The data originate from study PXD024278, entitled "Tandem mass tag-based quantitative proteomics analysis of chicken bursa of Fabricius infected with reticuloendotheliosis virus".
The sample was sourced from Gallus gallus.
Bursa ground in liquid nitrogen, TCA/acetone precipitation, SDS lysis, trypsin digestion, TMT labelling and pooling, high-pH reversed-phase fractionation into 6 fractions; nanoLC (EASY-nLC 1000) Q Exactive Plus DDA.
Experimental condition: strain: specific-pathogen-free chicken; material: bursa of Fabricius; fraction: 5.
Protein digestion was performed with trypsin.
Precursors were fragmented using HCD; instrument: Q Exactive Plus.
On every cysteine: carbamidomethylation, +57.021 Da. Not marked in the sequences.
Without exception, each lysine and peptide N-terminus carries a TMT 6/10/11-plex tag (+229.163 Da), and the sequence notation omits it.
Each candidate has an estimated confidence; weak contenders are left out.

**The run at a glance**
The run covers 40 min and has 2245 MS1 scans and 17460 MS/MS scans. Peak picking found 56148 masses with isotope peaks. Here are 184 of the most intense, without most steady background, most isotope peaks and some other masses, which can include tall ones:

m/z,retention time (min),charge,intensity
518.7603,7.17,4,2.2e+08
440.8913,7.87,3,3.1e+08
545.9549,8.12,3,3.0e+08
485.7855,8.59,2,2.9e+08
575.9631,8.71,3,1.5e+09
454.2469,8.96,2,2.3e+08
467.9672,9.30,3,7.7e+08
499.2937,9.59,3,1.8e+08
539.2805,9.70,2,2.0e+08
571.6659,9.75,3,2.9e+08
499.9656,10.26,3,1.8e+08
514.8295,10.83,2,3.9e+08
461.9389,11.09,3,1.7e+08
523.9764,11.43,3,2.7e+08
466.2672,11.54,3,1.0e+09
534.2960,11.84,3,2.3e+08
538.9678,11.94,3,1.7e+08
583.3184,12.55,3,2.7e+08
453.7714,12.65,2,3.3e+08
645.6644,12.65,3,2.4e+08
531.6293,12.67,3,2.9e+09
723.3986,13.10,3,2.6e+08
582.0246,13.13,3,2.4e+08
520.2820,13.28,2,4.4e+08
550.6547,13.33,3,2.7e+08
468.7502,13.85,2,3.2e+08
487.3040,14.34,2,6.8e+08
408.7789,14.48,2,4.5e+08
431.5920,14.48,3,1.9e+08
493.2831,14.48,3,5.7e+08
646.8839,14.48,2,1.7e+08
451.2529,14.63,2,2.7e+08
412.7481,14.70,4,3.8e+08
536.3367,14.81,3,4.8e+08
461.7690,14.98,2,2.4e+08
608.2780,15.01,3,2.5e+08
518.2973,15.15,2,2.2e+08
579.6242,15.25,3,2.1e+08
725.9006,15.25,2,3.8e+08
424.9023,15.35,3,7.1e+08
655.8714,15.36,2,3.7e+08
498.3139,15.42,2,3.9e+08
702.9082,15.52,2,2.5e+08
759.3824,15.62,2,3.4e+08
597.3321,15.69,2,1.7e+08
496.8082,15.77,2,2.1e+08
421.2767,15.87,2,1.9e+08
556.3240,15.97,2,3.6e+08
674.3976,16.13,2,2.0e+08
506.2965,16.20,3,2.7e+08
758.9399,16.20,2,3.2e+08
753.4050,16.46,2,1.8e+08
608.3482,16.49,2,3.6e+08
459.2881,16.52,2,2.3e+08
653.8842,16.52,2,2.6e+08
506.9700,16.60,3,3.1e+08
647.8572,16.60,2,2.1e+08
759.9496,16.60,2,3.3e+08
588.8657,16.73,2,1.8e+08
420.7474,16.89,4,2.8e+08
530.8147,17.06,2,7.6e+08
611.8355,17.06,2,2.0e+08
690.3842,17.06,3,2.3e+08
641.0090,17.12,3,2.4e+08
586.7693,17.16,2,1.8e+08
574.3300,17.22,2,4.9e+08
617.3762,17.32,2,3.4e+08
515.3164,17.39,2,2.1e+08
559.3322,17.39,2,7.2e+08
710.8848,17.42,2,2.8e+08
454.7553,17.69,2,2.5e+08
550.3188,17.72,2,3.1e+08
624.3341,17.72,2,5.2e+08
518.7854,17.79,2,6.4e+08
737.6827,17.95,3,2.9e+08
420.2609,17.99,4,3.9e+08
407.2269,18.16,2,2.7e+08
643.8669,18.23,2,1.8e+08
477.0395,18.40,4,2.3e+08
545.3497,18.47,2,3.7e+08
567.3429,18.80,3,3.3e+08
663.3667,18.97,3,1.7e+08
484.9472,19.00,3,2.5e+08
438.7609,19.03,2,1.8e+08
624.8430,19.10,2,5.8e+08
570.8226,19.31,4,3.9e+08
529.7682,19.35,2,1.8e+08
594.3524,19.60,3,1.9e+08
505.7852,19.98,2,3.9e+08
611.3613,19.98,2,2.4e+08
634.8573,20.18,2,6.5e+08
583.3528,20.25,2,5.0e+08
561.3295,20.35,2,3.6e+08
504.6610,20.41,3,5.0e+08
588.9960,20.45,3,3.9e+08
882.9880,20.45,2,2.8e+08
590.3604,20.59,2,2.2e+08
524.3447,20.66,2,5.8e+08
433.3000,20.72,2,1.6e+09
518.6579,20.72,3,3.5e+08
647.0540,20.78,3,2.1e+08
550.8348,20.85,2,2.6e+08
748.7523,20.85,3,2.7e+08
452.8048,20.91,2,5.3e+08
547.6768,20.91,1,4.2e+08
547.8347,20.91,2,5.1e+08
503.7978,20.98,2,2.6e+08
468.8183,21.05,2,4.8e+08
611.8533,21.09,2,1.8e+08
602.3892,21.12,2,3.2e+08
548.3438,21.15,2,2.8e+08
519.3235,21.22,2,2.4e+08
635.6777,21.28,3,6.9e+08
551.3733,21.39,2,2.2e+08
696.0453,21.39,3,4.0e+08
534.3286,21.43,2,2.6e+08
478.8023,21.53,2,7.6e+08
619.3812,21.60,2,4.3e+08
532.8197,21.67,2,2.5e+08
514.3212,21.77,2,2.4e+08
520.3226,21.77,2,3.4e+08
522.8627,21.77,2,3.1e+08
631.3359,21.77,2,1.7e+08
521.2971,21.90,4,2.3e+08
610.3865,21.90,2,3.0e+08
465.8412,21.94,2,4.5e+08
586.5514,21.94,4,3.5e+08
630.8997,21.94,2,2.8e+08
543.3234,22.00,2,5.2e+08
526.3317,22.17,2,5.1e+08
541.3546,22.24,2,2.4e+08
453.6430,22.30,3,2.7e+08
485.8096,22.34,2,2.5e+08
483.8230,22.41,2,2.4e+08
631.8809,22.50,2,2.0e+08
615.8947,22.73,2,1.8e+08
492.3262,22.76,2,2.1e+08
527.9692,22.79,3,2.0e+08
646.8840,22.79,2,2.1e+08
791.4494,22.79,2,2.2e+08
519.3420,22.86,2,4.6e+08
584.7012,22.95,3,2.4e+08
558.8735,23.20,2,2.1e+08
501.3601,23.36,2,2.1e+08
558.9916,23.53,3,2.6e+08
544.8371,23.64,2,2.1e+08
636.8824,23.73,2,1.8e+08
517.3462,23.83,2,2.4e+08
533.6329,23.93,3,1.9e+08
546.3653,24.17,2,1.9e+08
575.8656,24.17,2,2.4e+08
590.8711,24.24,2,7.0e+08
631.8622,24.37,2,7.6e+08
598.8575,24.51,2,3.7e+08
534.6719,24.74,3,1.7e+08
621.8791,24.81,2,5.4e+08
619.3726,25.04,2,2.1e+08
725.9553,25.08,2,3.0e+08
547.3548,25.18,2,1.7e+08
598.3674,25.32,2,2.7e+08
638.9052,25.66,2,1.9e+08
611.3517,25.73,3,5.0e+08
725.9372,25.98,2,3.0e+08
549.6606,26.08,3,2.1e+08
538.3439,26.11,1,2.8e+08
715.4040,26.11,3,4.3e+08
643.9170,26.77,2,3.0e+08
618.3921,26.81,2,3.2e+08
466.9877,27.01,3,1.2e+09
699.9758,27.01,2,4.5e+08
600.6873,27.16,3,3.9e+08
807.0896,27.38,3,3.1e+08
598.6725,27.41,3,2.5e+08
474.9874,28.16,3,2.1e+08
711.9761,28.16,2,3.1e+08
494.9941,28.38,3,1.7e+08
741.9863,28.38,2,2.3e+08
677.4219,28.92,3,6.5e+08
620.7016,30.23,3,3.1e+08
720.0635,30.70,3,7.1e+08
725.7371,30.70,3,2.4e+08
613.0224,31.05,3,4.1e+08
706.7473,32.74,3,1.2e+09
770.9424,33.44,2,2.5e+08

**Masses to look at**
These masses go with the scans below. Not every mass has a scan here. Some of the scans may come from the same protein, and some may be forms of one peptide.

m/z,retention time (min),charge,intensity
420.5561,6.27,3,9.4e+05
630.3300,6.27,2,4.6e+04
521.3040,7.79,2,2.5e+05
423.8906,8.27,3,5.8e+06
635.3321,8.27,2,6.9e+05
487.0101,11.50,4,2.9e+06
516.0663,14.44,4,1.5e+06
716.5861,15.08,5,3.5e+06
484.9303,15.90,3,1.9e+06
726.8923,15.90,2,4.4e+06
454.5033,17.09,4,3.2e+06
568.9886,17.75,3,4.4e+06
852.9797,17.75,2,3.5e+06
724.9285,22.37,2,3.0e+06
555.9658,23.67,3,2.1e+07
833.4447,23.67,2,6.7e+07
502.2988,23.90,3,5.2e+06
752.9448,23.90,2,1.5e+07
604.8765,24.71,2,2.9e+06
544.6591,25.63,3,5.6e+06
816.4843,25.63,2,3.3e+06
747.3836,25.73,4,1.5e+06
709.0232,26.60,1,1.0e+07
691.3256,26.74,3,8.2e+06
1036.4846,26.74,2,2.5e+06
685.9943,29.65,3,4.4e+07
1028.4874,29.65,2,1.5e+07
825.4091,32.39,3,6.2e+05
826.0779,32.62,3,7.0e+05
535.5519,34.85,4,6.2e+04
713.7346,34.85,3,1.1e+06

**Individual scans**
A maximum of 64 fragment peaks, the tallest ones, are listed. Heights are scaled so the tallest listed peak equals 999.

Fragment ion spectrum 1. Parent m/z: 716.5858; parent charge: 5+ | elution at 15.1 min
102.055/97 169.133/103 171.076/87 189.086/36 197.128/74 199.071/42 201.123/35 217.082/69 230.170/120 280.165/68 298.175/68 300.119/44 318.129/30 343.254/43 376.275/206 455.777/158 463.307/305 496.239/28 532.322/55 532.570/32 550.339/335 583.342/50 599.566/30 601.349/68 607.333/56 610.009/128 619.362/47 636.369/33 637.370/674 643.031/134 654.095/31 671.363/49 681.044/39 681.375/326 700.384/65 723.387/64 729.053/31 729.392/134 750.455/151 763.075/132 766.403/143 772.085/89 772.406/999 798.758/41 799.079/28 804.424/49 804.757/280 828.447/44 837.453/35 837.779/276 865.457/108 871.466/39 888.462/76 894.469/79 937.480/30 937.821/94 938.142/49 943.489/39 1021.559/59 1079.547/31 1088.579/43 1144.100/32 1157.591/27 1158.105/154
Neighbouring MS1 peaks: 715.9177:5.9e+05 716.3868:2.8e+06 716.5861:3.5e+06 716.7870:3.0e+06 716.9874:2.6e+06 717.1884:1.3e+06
Peak annotations: none
Best hit: no confident match

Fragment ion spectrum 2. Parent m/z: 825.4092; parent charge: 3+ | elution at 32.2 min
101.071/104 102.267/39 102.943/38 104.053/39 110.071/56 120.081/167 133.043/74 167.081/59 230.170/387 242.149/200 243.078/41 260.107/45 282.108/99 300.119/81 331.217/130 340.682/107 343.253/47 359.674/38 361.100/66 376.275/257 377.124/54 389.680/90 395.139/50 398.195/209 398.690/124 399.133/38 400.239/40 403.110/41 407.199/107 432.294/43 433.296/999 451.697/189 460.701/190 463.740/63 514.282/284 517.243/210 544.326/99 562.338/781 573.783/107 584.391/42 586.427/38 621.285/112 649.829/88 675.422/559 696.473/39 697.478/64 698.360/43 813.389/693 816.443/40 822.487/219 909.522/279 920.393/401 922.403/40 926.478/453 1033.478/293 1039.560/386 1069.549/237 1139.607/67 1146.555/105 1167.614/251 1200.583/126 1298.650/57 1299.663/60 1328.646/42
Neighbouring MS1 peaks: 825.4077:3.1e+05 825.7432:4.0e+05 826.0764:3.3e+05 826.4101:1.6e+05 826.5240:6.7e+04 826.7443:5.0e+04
Peak annotations: 376.275 (y1); 433.296 (y2); 562.338 (y3); 675.422 (y4); 822.487 (y5); 909.522 (y6); 1069.549 (y7); 1200.583 (y8); 1328.646 (y9); 331.217 (b1); 920.393 (b6); 1033.478 (b7); 1146.555 (b8); 544.326 (y3-H2O); 242.149 (int. LQ); 260.107 (int. QM); 377.124 (int. CSF-H2O); 395.139 (int. CSF); 101.071 (Q immonium); 104.053 (M immonium); 120.081 (F immonium); 133.043 (C(cam) immonium); 230.170 (cleaved tag)
Best hit: TCNP(+15.99)SDILQMCSFLEGK
Reliability: 0.99
Protein: Ovotransferrin (P02789)

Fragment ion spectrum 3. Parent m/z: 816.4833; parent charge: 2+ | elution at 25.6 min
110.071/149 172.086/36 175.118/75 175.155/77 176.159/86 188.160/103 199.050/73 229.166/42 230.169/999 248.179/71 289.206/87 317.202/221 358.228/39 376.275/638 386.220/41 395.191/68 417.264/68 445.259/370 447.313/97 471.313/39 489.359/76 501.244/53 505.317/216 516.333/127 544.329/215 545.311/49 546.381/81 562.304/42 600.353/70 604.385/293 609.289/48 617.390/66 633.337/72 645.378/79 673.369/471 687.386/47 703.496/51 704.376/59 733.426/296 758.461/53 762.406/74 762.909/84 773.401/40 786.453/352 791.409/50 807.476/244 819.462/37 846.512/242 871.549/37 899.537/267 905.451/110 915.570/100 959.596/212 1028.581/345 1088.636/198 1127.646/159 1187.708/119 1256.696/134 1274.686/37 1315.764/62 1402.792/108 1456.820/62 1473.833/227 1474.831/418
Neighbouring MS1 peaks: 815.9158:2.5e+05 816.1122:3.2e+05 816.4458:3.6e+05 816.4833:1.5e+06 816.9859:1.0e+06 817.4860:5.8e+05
Peak annotations: 376.275 (y1); 505.317 (y2); 604.385 (y3); 733.426 (y4); 846.512 (y5); 959.596 (y6); 1088.636 (y7); 1187.708 (y8); 1315.764 (y9); 317.202 (b1); 445.259 (b2); 544.329 (b3); 673.369 (b4); 786.453 (b5); 899.537 (b6); 1028.581 (b7); 1127.646 (b8); 1256.696 (b9); 289.206 (a1); 417.264 (a2); 516.333 (a3); 645.378 (a4); 758.461 (a5); 807.476 (precursor-H2O++); 230.169 (cleaved tag)
Best hit: SQVELLEVEK
Reliability: 0.99
Protein: MORC family CW-type zinc finger 4 (MORC4, A0A8V0YQ55)

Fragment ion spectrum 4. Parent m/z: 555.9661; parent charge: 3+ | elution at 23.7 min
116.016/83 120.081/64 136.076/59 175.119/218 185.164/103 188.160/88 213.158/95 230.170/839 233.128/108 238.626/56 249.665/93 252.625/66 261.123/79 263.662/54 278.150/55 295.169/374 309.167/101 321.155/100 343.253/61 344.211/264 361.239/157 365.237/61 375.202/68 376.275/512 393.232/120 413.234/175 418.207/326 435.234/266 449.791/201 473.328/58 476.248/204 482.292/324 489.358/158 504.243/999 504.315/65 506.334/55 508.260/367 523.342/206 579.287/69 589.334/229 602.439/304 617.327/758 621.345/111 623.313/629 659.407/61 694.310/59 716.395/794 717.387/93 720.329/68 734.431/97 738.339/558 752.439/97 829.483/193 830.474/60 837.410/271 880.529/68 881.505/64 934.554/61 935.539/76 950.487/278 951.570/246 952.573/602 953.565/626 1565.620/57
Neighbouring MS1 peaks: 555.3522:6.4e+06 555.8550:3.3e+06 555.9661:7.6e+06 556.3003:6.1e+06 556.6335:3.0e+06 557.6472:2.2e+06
Peak annotations: 175.119 (y1); 435.234 (y3); 623.313 (y5); 738.339 (y6); 837.410 (y7); 950.487 (y8); 344.211 (b1); 504.243 (b2); 617.327 (b3); 716.395 (b4); 829.483 (b5); 321.155 (y2-NH3); 418.207 (y3-NH3); 720.329 (y6-H2O); 476.248 (a2); 589.334 (a3); 185.164 (int. IV-CO); 213.158 (int. IV); 233.128 (int. PY-CO); 261.123 (int. PY); 136.076 (Y immonium); 230.170 (cleaved tag)
Best hit: NCIVLVDSTPYR
Reliability: 0.99
Protein: 40S ribosomal protein S8 (RPS8, A0A8V1A8R2)

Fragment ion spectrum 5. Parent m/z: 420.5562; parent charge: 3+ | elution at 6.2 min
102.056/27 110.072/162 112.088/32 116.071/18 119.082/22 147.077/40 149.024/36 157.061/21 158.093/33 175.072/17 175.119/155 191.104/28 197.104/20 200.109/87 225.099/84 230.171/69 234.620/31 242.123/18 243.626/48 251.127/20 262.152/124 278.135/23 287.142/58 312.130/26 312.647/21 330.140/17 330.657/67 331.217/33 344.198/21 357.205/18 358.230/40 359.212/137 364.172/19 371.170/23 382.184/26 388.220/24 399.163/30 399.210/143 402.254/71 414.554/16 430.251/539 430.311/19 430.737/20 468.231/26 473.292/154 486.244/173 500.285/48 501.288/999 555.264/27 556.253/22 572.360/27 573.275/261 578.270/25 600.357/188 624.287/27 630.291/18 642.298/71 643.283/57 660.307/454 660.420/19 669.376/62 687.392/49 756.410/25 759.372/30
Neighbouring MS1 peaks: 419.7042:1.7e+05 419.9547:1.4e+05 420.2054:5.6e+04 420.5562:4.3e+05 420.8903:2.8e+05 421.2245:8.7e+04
Peak annotations: 175.119 (y1); 262.152 (y2); 399.210 (y3); 200.109 (y3++); 486.244 (y4); 243.626 (y4++); 573.275 (y5); 287.142 (y5++); 660.307 (y6); 330.657 (y6++); 759.372 (y7); 359.212 (b1); 430.251 (b2); 501.288 (b3); 600.357 (b4); 687.392 (b5); 158.093 (y1-NH3); 382.184 (y3-NH3); 191.104 (y3-H2O++); 468.231 (y4-H2O); 234.620 (y4-H2O++); 555.264 (y5-H2O); 556.253 (y5-NH3); 278.135 (y5-H2O++); 642.298 (y6-H2O); 643.283 (y6-NH3); 669.376 (b5-H2O); 756.410 (b6-H2O); 331.217 (a1); 402.254 (a2); 473.292 (a3); 572.360 (a4); 414.554 (precursor-H2O+++); 147.077 (int. SS-CO); 157.061 (int. SS-H2O); 175.072 (int. SS); 197.104 (int. SH-CO); 225.099 (int. SH); 312.130 (int. SSH); 399.163 (int. SSSH); 102.056 (E immonium); 110.072 (H immonium); 112.088 (R-NH3 immonium); 230.171 (cleaved tag)
Best hit: EAAVSSSHSR
Reliability: 0.99
Protein: Macrophage mannose receptor 1 (MMR1L4, A0A8V0XKK8)

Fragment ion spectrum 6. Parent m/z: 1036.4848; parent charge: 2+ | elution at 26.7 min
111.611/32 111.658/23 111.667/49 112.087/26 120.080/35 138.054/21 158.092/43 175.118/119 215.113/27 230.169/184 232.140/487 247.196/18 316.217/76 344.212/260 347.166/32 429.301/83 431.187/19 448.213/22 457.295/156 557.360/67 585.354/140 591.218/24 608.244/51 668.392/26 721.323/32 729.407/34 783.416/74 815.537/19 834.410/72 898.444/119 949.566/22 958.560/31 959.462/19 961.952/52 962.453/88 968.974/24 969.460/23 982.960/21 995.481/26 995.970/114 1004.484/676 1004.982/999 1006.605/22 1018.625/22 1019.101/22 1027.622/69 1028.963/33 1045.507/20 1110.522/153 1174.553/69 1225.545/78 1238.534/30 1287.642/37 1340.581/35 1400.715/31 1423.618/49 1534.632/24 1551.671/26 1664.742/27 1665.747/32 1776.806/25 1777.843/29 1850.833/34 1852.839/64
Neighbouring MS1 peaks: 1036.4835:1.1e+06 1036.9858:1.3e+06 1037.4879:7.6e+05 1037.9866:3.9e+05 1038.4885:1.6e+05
Peak annotations: 175.118 (y1); 232.140 (y2); 347.166 (y3); 448.213 (y4); 608.244 (y5); 721.323 (y6); 834.410 (y7); 1110.522 (y9); 1225.545 (y10); 1340.581 (y11); 344.212 (b1); 457.295 (b2); 585.354 (b3); 158.092 (y1-NH3); 215.113 (y2-NH3); 431.187 (y4-NH3); 591.218 (y5-NH3); 1423.618 (y12-CH4SO); 1551.671 (y13-CH4SO); 1664.742 (y14-CH4SO); 668.392 (b4-CH4SO); 783.416 (b5-CH4SO); 898.444 (b6-CH4SO); 1045.507 (b7-CH4SO); 1174.553 (b8-CH4SO); 1287.642 (b9-CH4SO); 1400.715 (b10-CH4SO); 316.217 (a1); 429.301 (a2); 557.360 (a3); 1004.484 (precursor-CH4SO++); 112.087 (R-NH3 immonium); 120.080 (F immonium); 230.169 (cleaved tag); 1004.982 (precursor-CH4SO++ 13C); 1665.747 (y14-CH4SO 13C)
Best hit: NLQM(+15.99)DDFELLCTDGR
Reliability: 0.99
Protein: Ovotransferrin (P02789)

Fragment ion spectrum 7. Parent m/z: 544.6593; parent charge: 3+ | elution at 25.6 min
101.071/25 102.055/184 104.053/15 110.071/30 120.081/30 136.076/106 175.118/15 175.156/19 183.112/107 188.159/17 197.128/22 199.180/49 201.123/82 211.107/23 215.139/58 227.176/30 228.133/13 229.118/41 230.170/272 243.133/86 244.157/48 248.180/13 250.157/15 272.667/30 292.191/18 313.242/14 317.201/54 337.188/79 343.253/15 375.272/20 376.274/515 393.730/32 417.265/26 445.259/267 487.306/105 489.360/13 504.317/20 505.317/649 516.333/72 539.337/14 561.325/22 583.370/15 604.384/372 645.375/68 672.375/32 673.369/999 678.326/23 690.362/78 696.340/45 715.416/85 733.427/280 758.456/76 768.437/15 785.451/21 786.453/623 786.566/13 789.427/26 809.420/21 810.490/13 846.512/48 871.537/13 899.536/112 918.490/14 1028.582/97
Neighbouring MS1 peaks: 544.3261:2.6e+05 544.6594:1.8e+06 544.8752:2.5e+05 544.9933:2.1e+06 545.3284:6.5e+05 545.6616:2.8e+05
Same neutral mass as scan 3, at another charge and at about the same time. Recurring here: that scan's b5, b6, b7, y1, y2, y3, y4 and y5.
Peak annotations: 376.274 (y1); 505.317 (y2); 604.384 (y3); 733.427 (y4); 846.512 (y5); 317.201 (b1); 445.259 (b2); 673.369 (b4); 786.453 (b5); 899.536 (b6); 1028.582 (b7); 487.306 (y2-H2O); 244.157 (y2-H2O++); 715.416 (y4-H2O); 768.437 (b5-H2O); 417.265 (a2); 516.333 (a3); 645.375 (a4); 758.456 (a5); 871.537 (a6); 199.180 (int. LL-CO); 201.123 (int. VE-CO); 211.107 (int. VE-H2O); 215.139 (int. EL-CO); 227.176 (int. LL); 228.133 (int. QV); 229.118 (int. VE); 243.133 (int. EL); 101.071 (Q immonium); 102.055 (E immonium); 230.170 (cleaved tag)
Best hit: SQVELLEVEK
Reliability: 0.99
Protein: MORC family CW-type zinc finger 4 (MORC4, A0A8V0YQ55)

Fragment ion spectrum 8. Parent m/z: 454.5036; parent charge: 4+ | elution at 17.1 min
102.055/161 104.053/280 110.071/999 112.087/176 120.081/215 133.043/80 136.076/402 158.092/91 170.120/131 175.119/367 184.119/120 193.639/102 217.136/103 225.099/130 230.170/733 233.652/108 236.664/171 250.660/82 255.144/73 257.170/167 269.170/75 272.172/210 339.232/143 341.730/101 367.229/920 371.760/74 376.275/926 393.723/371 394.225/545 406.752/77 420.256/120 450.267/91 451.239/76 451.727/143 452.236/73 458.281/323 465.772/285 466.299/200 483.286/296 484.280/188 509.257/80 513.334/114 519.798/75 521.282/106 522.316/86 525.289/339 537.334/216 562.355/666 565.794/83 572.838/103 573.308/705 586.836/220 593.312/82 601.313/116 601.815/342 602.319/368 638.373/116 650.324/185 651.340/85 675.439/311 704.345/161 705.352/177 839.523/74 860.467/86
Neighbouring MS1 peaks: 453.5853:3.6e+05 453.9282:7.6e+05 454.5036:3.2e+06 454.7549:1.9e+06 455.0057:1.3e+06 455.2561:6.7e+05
Peak annotations: 376.275 (y1); 562.355 (y2); 675.439 (y3); 406.752 (y4++); 450.267 (y5++); 367.229 (b1); 184.119 (b1++); 466.299 (b2); 233.652 (b2++); 537.334 (b3); 269.170 (b3++); 339.232 (a1); 110.071 (H immonium); 136.076 (Y immonium); 230.170 (cleaved tag)
Best hit: HVAYTDSHLWK
Reliability: 0.99
Protein: Ubiquitin carboxyl-terminal hydrolase 47 (USP47, E1C1R4)

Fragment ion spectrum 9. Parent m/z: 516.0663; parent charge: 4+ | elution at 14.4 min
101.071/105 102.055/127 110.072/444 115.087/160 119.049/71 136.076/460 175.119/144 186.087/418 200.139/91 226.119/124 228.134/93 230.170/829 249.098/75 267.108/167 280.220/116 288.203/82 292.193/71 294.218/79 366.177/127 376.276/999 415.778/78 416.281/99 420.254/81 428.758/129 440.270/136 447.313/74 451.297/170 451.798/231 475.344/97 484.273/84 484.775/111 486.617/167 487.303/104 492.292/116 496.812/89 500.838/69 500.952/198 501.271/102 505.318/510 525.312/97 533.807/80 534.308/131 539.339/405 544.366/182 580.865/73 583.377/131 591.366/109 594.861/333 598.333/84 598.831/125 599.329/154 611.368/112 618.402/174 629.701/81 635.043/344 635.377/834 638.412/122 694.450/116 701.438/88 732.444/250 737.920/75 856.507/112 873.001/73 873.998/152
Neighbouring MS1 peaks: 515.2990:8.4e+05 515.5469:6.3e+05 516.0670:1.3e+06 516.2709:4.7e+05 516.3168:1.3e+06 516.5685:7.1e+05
Peak annotations: 376.276 (y1); 591.366 (y3); 856.507 (y6); 428.758 (y6++); 737.920 (y11++); 294.218 (b1++); 440.270 (b3++); 496.812 (b4++); 594.861 (b6-NH3++); 102.055 (E immonium); 136.076 (Y immonium); 230.170 (cleaved tag)
Best hit: KYELGRPPANTK
Reliability: 0.99
Protein: 40S ribosomal protein S8 (RPS8, A0A8V1A8R2)

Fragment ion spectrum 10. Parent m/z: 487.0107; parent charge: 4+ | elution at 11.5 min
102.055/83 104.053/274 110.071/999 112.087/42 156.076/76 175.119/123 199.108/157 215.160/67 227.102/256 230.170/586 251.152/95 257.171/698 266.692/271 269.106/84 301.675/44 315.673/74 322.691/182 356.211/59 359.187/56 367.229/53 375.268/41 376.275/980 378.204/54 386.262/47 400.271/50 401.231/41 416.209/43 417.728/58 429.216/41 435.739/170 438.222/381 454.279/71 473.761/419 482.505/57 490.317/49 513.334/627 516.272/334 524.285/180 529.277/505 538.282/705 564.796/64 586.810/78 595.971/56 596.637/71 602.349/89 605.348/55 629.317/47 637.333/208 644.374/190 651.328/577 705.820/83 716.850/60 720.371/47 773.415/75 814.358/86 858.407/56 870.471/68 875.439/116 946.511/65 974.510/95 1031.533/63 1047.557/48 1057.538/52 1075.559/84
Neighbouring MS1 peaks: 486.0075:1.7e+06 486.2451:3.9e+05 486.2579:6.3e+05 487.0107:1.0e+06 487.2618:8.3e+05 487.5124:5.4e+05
Peak annotations: 376.275 (y1); 513.334 (y2); 257.171 (y2++); 644.374 (y3); 322.691 (y3++); 773.415 (y4); 870.471 (y5); 435.739 (y5++); 251.152 (b2++); 315.673 (b3++); 359.187 (b4++); 875.439 (b6); 438.222 (b6++); 974.510 (b7); 1075.559 (b8); 538.282 (b8++); 586.810 (b9++); 651.328 (b10++); 716.850 (b11++); 378.204 (y4-H2O++); 858.407 (b6-NH3); 429.216 (b6-H2O++); 1057.538 (b8-H2O); 529.277 (b8-H2O++); 602.349 (a3); 946.511 (a7); 1047.557 (a8); 482.505 (precursor-H2O++++); 199.108 (int. TP); 227.102 (int. PE); 269.106 (int. MH); 102.055 (E immonium); 104.053 (M immonium); 110.071 (H immonium); 112.087 (R-NH3 immonium); 230.170 (cleaved tag)
Best hit: RDESTGVTPEMHK
Reliability: 0.99
Protein: Ig-like domain-containing protein (RCJMB04_19p13, Q5ZJ90)

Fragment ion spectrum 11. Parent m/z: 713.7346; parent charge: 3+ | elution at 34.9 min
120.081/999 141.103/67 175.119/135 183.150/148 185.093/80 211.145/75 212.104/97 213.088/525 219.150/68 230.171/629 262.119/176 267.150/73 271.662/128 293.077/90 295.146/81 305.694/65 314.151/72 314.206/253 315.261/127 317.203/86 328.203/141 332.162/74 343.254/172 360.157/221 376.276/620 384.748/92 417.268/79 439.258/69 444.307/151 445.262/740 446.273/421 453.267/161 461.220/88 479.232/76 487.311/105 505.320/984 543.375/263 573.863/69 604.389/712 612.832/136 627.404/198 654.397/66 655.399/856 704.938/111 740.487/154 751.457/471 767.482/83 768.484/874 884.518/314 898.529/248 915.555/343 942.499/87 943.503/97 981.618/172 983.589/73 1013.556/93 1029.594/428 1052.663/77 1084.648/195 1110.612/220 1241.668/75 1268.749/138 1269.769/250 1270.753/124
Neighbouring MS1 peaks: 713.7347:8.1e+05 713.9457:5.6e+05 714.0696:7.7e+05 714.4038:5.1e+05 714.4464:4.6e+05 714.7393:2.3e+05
Peak annotations: 376.276 (y1); 505.320 (y2); 604.389 (y3); 751.457 (y4); 898.529 (y5); 1013.556 (y6); 1110.612 (y7); 612.832 (y8++); 317.203 (b1); 445.262 (b2); 655.399 (b4); 768.484 (b5); 915.555 (b6); 1029.594 (b7); 1241.668 (b9); 487.311 (y2-H2O); 417.268 (a2); 627.404 (a4); 740.487 (a5); 183.150 (int. PI-CO); 185.093 (int. PD-CO); 211.145 (int. PI); 212.104 (int. NP); 213.088 (int. PD); 262.119 (int. FN); 267.150 (int. FF-CO); 295.146 (int. FF); 360.157 (int. PDF); 120.081 (F immonium); 230.171 (cleaved tag)
Best hit: SQPIIFNPDFFVEK
Reliability: 0.99
Protein: Rho GTPase-activating protein 19 (ARHGAP19, Q5F3G0)

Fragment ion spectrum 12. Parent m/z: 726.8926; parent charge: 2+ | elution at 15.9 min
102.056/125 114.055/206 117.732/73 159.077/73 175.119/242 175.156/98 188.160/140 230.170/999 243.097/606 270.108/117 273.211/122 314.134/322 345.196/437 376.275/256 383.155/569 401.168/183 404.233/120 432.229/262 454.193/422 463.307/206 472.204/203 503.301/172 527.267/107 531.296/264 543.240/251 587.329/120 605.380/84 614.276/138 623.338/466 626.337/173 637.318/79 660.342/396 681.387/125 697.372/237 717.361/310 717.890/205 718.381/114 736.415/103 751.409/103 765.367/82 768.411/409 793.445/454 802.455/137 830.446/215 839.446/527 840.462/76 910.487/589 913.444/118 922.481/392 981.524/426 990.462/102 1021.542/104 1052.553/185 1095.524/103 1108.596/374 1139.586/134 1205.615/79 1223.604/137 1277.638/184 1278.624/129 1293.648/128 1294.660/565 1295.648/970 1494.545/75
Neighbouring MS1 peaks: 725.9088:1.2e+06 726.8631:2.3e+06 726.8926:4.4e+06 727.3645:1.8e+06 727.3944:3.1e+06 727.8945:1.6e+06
Peak annotations: 376.275 (y1); 463.307 (y2); 623.338 (y3); 736.415 (y4); 793.445 (y5); 922.481 (y6); 1021.542 (y7); 1108.596 (y8); 345.196 (b1); 432.229 (b2); 531.296 (b3); 660.342 (b4); 717.361 (b5); 830.446 (b6); 990.462 (b7); 404.233 (a2); 503.301 (a3); 802.455 (a6); 717.890 (precursor-H2O++); 718.381 (precursor-NH3++); 102.056 (E immonium); 230.170 (cleaved tag)
Best hit: DSVEGICSK
Reliability: 0.99
Protein: mRNA (2'-O-methyladenosine-N(6)-)-methyltransferase (PCIF1, A0A8V0YWB0)

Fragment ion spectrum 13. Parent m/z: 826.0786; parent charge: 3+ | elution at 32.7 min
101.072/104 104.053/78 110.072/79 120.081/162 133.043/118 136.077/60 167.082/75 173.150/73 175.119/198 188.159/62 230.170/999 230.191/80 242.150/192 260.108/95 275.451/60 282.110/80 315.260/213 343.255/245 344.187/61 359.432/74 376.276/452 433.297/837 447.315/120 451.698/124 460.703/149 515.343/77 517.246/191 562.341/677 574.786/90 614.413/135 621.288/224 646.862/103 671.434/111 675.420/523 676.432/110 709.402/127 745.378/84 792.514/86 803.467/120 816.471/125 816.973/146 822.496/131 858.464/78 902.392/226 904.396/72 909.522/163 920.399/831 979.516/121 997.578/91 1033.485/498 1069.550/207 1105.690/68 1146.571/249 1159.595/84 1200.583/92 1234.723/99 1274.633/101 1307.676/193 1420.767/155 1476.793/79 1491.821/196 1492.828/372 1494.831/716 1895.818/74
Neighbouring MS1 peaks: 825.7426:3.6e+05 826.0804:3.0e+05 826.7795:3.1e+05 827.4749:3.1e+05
Peak annotations: 376.276 (y1); 433.297 (y2); 562.341 (y3); 675.420 (y4); 822.496 (y5); 909.522 (y6); 1069.550 (y7); 1200.583 (y8); 920.399 (b6); 1033.485 (b7); 1146.571 (b8); 1274.633 (b9); 902.392 (b6-H2O); 242.150 (int. LQ); 260.108 (int. QM); 101.072 (Q immonium); 104.053 (M immonium); 120.081 (F immonium); 133.043 (C(cam) immonium); 230.170 (cleaved tag)
Best hit: TCNP(+15.99)SDILQMCSFLEGK picked at isotope +2
Reliability: 0.99
Protein: Ovotransferrin (P02789)

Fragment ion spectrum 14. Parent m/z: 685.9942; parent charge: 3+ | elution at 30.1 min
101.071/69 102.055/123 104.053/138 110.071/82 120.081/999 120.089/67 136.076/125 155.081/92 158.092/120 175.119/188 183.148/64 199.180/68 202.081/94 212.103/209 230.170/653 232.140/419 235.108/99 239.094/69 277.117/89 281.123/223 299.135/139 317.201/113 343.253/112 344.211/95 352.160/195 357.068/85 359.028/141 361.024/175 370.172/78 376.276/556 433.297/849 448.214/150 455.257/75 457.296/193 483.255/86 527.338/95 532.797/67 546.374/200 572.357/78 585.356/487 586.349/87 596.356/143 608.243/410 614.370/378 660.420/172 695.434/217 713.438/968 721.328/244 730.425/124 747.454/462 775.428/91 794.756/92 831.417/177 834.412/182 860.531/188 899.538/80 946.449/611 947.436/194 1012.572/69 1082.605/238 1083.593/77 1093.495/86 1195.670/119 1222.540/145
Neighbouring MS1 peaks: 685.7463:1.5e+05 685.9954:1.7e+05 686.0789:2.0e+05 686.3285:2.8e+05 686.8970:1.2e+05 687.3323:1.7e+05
Compared with scan 6, this peptide measures about 15.99 Da lighter. Recurring here: scan 6's b2, b3, y1, y2, y4, y5, y6 and y7.
Peak annotations: 175.119 (y1); 232.140 (y2); 448.214 (y4); 608.243 (y5); 721.328 (y6); 834.412 (y7); 344.211 (b1); 457.296 (b2); 585.356 (b3); 831.417 (b5); 946.449 (b6); 158.092 (y1-NH3); 352.160 (y6-H2O++); 1093.495 (y9-NH3); 101.071 (Q immonium); 102.055 (E immonium); 104.053 (M immonium); 120.081 (F immonium); 230.170 (cleaved tag)
Best hit: NLQMDDFELLCTDGR
Reliability: 0.99
Protein: Ovotransferrin (P02789)

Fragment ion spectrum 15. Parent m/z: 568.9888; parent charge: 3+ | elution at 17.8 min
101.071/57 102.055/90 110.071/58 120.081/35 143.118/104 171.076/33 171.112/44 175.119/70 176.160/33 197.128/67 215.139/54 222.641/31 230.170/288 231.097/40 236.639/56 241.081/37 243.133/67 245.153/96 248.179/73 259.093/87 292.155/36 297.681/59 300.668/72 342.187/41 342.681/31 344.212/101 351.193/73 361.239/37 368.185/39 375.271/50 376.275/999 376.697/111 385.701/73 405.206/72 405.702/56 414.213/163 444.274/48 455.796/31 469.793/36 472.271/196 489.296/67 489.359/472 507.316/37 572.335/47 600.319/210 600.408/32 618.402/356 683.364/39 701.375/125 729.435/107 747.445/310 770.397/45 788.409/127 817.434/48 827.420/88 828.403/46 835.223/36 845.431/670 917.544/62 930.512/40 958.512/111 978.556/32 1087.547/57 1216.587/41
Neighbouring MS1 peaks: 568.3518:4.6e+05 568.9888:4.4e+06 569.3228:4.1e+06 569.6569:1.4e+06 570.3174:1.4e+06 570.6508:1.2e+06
Peak annotations: 376.275 (y1); 489.359 (y2); 618.402 (y3); 747.445 (y4); 917.544 (y6); 344.212 (b1); 472.271 (b2); 701.375 (b4); 788.409 (b5); 845.431 (b6); 958.512 (b7); 1087.547 (b8); 1216.587 (b9); 729.435 (y4-H2O); 683.364 (b4-H2O); 770.397 (b5-H2O); 827.420 (b6-H2O); 828.403 (b6-NH3); 444.274 (a2); 572.335 (a3); 817.434 (a6); 930.512 (a7); 143.118 (int. GL-CO); 171.112 (int. GL); 215.139 (int. LE-CO); 231.097 (int. EE-CO); 241.081 (int. EE-H2O); 243.133 (int. LE); 259.093 (int. EE); 101.071 (Q immonium); 102.055 (E immonium); 230.170 (cleaved tag)
Best hit: NQQTSGLEEIK
Reliability: 0.99
Protein: Microtubule interacting and trafficking domain containing 1 (MITD1, A0A8V0YTC1)

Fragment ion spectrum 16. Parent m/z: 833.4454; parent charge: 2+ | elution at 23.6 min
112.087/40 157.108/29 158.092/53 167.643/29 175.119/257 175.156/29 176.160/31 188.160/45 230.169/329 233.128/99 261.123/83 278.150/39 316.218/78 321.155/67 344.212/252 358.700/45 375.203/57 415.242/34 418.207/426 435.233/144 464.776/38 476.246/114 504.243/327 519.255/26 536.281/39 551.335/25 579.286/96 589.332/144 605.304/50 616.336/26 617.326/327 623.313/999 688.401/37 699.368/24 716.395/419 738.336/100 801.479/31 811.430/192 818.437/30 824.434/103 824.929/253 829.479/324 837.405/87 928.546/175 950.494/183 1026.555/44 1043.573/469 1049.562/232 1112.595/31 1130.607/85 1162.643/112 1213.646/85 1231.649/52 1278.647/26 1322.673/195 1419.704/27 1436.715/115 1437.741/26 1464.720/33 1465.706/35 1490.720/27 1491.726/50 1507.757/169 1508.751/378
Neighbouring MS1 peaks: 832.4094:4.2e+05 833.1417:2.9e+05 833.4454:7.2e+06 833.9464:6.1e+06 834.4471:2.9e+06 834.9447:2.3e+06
The same neutral mass as scan 4, in a different charge state and at about the same time. The peaks in common include scan 4's b4, b5, y1, y3, y5, y6, y7 and y8.
Peak annotations: 175.119 (y1); 435.233 (y3); 536.281 (y4); 623.313 (y5); 738.336 (y6); 837.405 (y7); 950.494 (y8); 1049.562 (y9); 1162.643 (y10); 1322.673 (y11); 344.212 (b1); 504.243 (b2); 617.326 (b3); 716.395 (b4); 829.479 (b5); 928.546 (b6); 1043.573 (b7); 1130.607 (b8); 1231.649 (b9); 157.108 (y1-H2O); 158.092 (y1-NH3); 321.155 (y2-NH3); 418.207 (y3-NH3); 519.255 (y4-NH3); 605.304 (y5-H2O); 699.368 (b4-NH3); 1026.555 (b7-NH3); 1112.595 (b8-H2O); 1213.646 (b9-H2O); 316.218 (a1); 476.246 (a2); 589.332 (a3); 688.401 (a4); 801.479 (a5); 824.434 (precursor-H2O++); 824.929 (precursor-NH3++); 233.128 (int. PY-CO); 261.123 (int. PY); 112.087 (R-NH3 immonium); 230.169 (cleaved tag)
Best hit: NCIVLVDSTPYR
Reliability: 0.99
Protein: 40S ribosomal protein S8 (RPS8, A0A8V1A8R2)

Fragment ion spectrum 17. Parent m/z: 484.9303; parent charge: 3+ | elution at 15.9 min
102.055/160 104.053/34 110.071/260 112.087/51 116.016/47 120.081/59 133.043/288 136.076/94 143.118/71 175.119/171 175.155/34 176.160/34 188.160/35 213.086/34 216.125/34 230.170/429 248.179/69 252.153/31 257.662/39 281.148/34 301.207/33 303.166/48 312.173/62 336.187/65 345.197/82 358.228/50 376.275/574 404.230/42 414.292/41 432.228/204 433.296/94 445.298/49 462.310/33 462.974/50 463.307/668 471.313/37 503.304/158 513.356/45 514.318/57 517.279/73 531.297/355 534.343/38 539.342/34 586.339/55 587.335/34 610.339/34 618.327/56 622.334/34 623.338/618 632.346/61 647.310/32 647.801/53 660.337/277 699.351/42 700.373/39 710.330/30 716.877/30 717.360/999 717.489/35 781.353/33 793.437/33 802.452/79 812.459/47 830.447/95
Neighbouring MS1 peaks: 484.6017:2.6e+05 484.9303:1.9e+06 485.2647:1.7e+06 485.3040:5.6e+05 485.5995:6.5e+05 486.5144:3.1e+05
The same neutral mass as scan 12, in a different charge state and at about the same time. Shared peaks include that scan's b3, b4, b5, b6, y1, y2, y3 and y5.
Peak annotations: 376.275 (y1); 463.307 (y2); 623.338 (y3); 312.173 (y3++); 793.437 (y5); 345.197 (b1); 432.228 (b2); 531.297 (b3); 660.337 (b4); 717.360 (b5); 830.447 (b6); 445.298 (y2-H2O); 303.166 (y3-H2O++); 699.351 (b5-H2O); 404.230 (a2); 503.304 (a3); 632.346 (a4); 802.452 (a6); 102.055 (E immonium); 133.043 (C(cam) immonium); 230.170 (cleaved tag)
Best hit: DSVEGICSK
Reliability: 0.99
Protein: mRNA (2'-O-methyladenosine-N(6)-)-methyltransferase (PCIF1, A0A8V0YWB0)

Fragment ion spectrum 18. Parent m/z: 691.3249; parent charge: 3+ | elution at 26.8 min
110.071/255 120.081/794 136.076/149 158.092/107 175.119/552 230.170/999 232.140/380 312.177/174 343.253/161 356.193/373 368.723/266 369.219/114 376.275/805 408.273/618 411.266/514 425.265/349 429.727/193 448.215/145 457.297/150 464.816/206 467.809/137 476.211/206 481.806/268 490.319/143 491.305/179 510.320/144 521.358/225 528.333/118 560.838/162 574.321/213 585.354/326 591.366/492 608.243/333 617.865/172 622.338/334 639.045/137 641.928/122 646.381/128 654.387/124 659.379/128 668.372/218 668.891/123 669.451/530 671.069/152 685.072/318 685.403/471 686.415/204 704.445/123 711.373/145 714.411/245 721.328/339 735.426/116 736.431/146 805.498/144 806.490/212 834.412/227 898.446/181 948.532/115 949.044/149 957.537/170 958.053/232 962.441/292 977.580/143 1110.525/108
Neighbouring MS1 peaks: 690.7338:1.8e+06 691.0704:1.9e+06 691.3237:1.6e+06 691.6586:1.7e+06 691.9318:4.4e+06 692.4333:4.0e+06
Same neutral mass as scan 6, at another charge and at about the same time. Shared peaks include scan 6's b3, y1, y2, y4, y5, y6, y7 and y9.
Peak annotations: 175.119 (y1); 232.140 (y2); 448.215 (y4); 608.243 (y5); 721.328 (y6); 834.412 (y7); 1110.525 (y9); 457.297 (b2); 585.354 (b3); 962.441 (b6); 158.092 (y1-NH3); 898.446 (b6-CH4SO); 120.081 (F immonium); 230.170 (cleaved tag)
Best hit: NLQM(+15.99)DDFELLCTDGR
Reliability: 0.98
Protein: Ovotransferrin (P02789)

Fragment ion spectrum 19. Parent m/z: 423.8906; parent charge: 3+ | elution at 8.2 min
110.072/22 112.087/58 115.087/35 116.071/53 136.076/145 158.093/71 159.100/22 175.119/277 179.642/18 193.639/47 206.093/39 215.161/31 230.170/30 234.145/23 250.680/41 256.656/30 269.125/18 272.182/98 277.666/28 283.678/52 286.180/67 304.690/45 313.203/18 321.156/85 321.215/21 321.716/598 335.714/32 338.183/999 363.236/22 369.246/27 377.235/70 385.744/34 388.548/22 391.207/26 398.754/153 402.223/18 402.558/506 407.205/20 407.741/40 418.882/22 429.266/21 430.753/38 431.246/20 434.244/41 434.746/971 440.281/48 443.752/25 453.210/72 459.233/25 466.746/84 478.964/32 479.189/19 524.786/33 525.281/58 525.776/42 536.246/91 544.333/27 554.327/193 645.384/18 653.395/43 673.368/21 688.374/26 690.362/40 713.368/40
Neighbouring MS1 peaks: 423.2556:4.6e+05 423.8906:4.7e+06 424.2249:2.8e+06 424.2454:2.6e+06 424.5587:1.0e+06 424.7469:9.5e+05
Peak annotations: 175.119 (y1); 338.183 (y2); 453.210 (y3); 193.639 (b1++); 286.180 (b3++); 335.714 (b4++); 466.746 (b6++); 158.093 (y1-NH3); 321.156 (y2-NH3); 536.246 (y4-CH4SO); 440.281 (b2-NH3); 554.327 (b3-NH3); 277.666 (b3-NH3++); 653.395 (b4-NH3); 402.558 (precursor-CH4SO+++); 112.087 (R-NH3 immonium); 136.076 (Y immonium); 230.170 (cleaved tag)
Best hit: RANVM(+15.99)DYR
Reliability: 0.99
Protein: Ovotransferrin (P02789)

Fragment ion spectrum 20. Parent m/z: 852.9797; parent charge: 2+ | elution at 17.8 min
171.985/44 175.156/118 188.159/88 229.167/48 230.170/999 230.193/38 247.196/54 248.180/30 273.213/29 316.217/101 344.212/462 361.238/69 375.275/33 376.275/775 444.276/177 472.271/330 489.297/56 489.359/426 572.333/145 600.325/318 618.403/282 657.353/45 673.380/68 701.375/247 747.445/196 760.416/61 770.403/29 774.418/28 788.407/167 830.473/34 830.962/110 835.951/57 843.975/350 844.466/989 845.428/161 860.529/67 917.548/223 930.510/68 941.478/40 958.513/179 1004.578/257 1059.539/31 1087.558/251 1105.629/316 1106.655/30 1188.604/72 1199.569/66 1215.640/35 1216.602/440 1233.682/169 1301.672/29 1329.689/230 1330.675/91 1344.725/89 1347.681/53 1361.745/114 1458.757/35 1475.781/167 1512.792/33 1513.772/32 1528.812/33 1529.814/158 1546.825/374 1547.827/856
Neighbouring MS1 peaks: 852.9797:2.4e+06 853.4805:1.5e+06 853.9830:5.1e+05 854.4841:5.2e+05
Same neutral mass as scan 15, in a different charge state and at about the same time. Recurring here: that scan's b7, b8, b9, y1, y2, y3, y4 and y6.
Peak annotations: 376.275 (y1); 489.359 (y2); 618.403 (y3); 747.445 (y4); 860.529 (y5); 917.548 (y6); 1004.578 (y7); 1105.629 (y8); 1233.682 (y9); 1361.745 (y10); 344.212 (b1); 472.271 (b2); 600.325 (b3); 701.375 (b4); 788.407 (b5); 845.428 (b6); 958.513 (b7); 1087.558 (b8); 1216.602 (b9); 1329.689 (b10); 1344.725 (y10-NH3); 770.403 (b5-H2O); 941.478 (b7-NH3); 1199.569 (b9-NH3); 316.217 (a1); 444.276 (a2); 572.333 (a3); 673.380 (a4); 760.416 (a5); 1188.604 (a9); 843.975 (precursor-H2O++); 844.466 (precursor-NH3++); 230.170 (cleaved tag)
Best hit: NQQTSGLEEIK
Reliability: 0.99
Protein: Microtubule interacting and trafficking domain containing 1 (MITD1, A0A8V0YTC1)

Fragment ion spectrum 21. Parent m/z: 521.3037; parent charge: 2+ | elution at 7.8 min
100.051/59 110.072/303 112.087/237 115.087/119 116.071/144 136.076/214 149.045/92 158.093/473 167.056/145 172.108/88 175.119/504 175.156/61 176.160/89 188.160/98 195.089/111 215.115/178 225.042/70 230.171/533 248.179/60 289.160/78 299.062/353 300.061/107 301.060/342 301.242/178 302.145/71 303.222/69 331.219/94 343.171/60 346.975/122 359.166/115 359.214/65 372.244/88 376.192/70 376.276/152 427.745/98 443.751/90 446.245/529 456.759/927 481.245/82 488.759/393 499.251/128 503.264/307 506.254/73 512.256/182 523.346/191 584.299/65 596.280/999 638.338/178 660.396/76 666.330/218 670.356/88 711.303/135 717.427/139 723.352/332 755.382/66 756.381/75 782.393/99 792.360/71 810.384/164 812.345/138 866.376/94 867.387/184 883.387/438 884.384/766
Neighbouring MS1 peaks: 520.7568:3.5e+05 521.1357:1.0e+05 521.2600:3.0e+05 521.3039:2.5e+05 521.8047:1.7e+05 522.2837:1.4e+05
Peak annotations: none
Best hit: unidentified

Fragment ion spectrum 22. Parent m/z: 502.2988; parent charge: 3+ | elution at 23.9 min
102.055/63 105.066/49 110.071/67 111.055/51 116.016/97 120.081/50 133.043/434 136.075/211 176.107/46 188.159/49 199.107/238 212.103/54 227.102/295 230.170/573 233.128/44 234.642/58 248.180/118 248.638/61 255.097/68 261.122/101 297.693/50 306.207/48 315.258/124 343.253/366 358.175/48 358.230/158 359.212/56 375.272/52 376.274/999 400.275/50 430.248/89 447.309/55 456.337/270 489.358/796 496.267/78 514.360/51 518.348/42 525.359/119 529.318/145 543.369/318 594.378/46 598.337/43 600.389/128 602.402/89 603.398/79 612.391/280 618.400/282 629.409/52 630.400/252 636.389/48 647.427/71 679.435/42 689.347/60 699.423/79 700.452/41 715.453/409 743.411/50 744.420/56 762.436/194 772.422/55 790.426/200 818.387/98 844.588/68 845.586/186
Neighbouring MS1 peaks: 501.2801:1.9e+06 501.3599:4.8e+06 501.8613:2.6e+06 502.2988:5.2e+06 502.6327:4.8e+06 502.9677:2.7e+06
Peak annotations: 376.274 (y1); 489.358 (y2); 618.400 (y3); 715.453 (y4); 358.230 (y4++); 343.253 (b1); 456.337 (b2); 543.369 (b3); 630.400 (b4); 790.426 (b5); 600.389 (y3-H2O); 525.359 (b3-H2O); 612.391 (b4-H2O); 772.422 (b5-H2O); 315.258 (a1); 602.402 (a4); 762.436 (a5); 199.107 (int. PE-CO); 227.102 (int. PE); 102.055 (E immonium); 133.043 (C(cam) immonium); 230.170 (cleaved tag)
Best hit: ILSSCPEIK
Reliability: 0.99
Protein: Pyridoxal phosphate homeostasis protein (PROSC, A0A8V0Z0W5)

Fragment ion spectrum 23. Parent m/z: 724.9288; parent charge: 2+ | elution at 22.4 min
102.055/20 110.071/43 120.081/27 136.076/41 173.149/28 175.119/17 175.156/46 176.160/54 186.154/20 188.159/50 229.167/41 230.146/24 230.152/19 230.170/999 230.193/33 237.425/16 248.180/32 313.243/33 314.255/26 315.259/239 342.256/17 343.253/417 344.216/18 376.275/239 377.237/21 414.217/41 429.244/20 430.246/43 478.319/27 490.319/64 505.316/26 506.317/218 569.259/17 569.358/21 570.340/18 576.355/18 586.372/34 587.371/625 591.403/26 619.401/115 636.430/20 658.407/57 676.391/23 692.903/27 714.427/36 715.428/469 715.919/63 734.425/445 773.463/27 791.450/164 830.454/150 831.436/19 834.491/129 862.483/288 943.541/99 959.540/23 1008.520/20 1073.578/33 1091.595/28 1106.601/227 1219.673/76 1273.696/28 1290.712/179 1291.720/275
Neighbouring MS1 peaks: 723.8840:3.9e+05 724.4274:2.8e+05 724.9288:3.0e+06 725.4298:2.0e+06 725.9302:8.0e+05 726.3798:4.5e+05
Peak annotations: 376.275 (y1); 490.319 (y2); 587.371 (y3); 658.407 (y4); 715.428 (y5); 830.454 (y6); 943.541 (y7); 1106.601 (y8); 343.253 (b1); 506.317 (b2); 619.401 (b3); 734.425 (b4); 791.450 (b5); 862.483 (b6); 959.540 (b7); 1073.578 (b8); 569.358 (y3-H2O); 570.340 (y3-NH3); 315.259 (a1); 478.319 (a2); 591.403 (a3); 834.491 (a6); 715.919 (precursor-H2O++); 136.076 (Y immonium); 230.170 (cleaved tag)
Best hit: IYLDGAPNK
Reliability: 0.99
Protein: Ubiquitin carboxyl-terminal hydrolase 47 (USP47, E1C1R4)

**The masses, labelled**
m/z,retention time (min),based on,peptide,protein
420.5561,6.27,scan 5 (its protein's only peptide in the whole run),EAAVSSSHSR,MMR1L4 (rests on one peptide)
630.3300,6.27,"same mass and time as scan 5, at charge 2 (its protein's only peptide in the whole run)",EAAVSSSHSR,MMR1L4 (rests on one peptide)
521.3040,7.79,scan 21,unassigned,-
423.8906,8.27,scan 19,RANVM(+15.99)DYR,Ovotransferrin (P02789)
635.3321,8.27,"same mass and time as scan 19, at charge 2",RANVM(+15.99)DYR,Ovotransferrin (P02789)
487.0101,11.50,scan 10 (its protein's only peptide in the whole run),RDESTGVTPEMHK,Ig-like domain-containing protein (Q5ZJ90) (rests on one peptide)
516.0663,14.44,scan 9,KYELGRPPANTK,RPS8
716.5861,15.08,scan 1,unassigned,-
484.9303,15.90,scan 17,DSVEGICSK,PCIF1
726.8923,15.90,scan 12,DSVEGICSK,PCIF1
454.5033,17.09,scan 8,HVAYTDSHLWK,USP47
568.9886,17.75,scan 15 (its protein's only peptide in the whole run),NQQTSGLEEIK,MITD1 (rests on one peptide)
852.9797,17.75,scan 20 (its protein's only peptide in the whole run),NQQTSGLEEIK,MITD1 (rests on one peptide)
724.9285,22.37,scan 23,IYLDGAPNK,USP47
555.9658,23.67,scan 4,NCIVLVDSTPYR,RPS8
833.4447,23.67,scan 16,NCIVLVDSTPYR,RPS8
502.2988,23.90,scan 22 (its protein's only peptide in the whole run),ILSSCPEIK,PROSC (rests on one peptide)
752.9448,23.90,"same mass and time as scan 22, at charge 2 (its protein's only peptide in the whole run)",ILSSCPEIK,PROSC (rests on one peptide)
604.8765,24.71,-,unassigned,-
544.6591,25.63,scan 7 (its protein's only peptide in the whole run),SQVELLEVEK,MORC4 (rests on one peptide)
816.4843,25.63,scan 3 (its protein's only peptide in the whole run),SQVELLEVEK,MORC4 (rests on one peptide)
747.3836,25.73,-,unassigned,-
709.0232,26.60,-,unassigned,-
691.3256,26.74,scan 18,NLQM(+15.99)DDFELLCTDGR,Ovotransferrin (P02789)
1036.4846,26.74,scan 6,NLQM(+15.99)DDFELLCTDGR,Ovotransferrin (P02789)
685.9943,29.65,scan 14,NLQMDDFELLCTDGR,Ovotransferrin (P02789)
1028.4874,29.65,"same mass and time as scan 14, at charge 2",NLQMDDFELLCTDGR,Ovotransferrin (P02789)
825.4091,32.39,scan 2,TCNP(+15.99)SDILQMCSFLEGK,Ovotransferrin (P02789)
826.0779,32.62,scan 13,TCNP(+15.99)SDILQMCSFLEGK picked at isotope +2,Ovotransferrin (P02789)
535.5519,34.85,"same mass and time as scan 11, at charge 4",SQPIIFNPDFFVEK,ARHGAP19
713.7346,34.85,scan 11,SQPIIFNPDFFVEK,ARHGAP19

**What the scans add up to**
- Scans 2, 6, 13, 14, 18 and 19: 3 peptides of Ovotransferrin (P02789). These scans cover residues 579-601 and 689-705 of its 705 residues.
- Scans 4, 9 and 16: 2 peptides of 40S ribosomal protein S8 (RPS8, A0A8V1A8R2). These scans cover residues 85-96 and 158-169 of its 267 residues.
- Scans 8 and 23: 2 peptides of Ubiquitin carboxyl-terminal hydrolase 47 (USP47, E1C1R4). These scans cover residues 802-812 and 1362-1370 of its 1375 residues.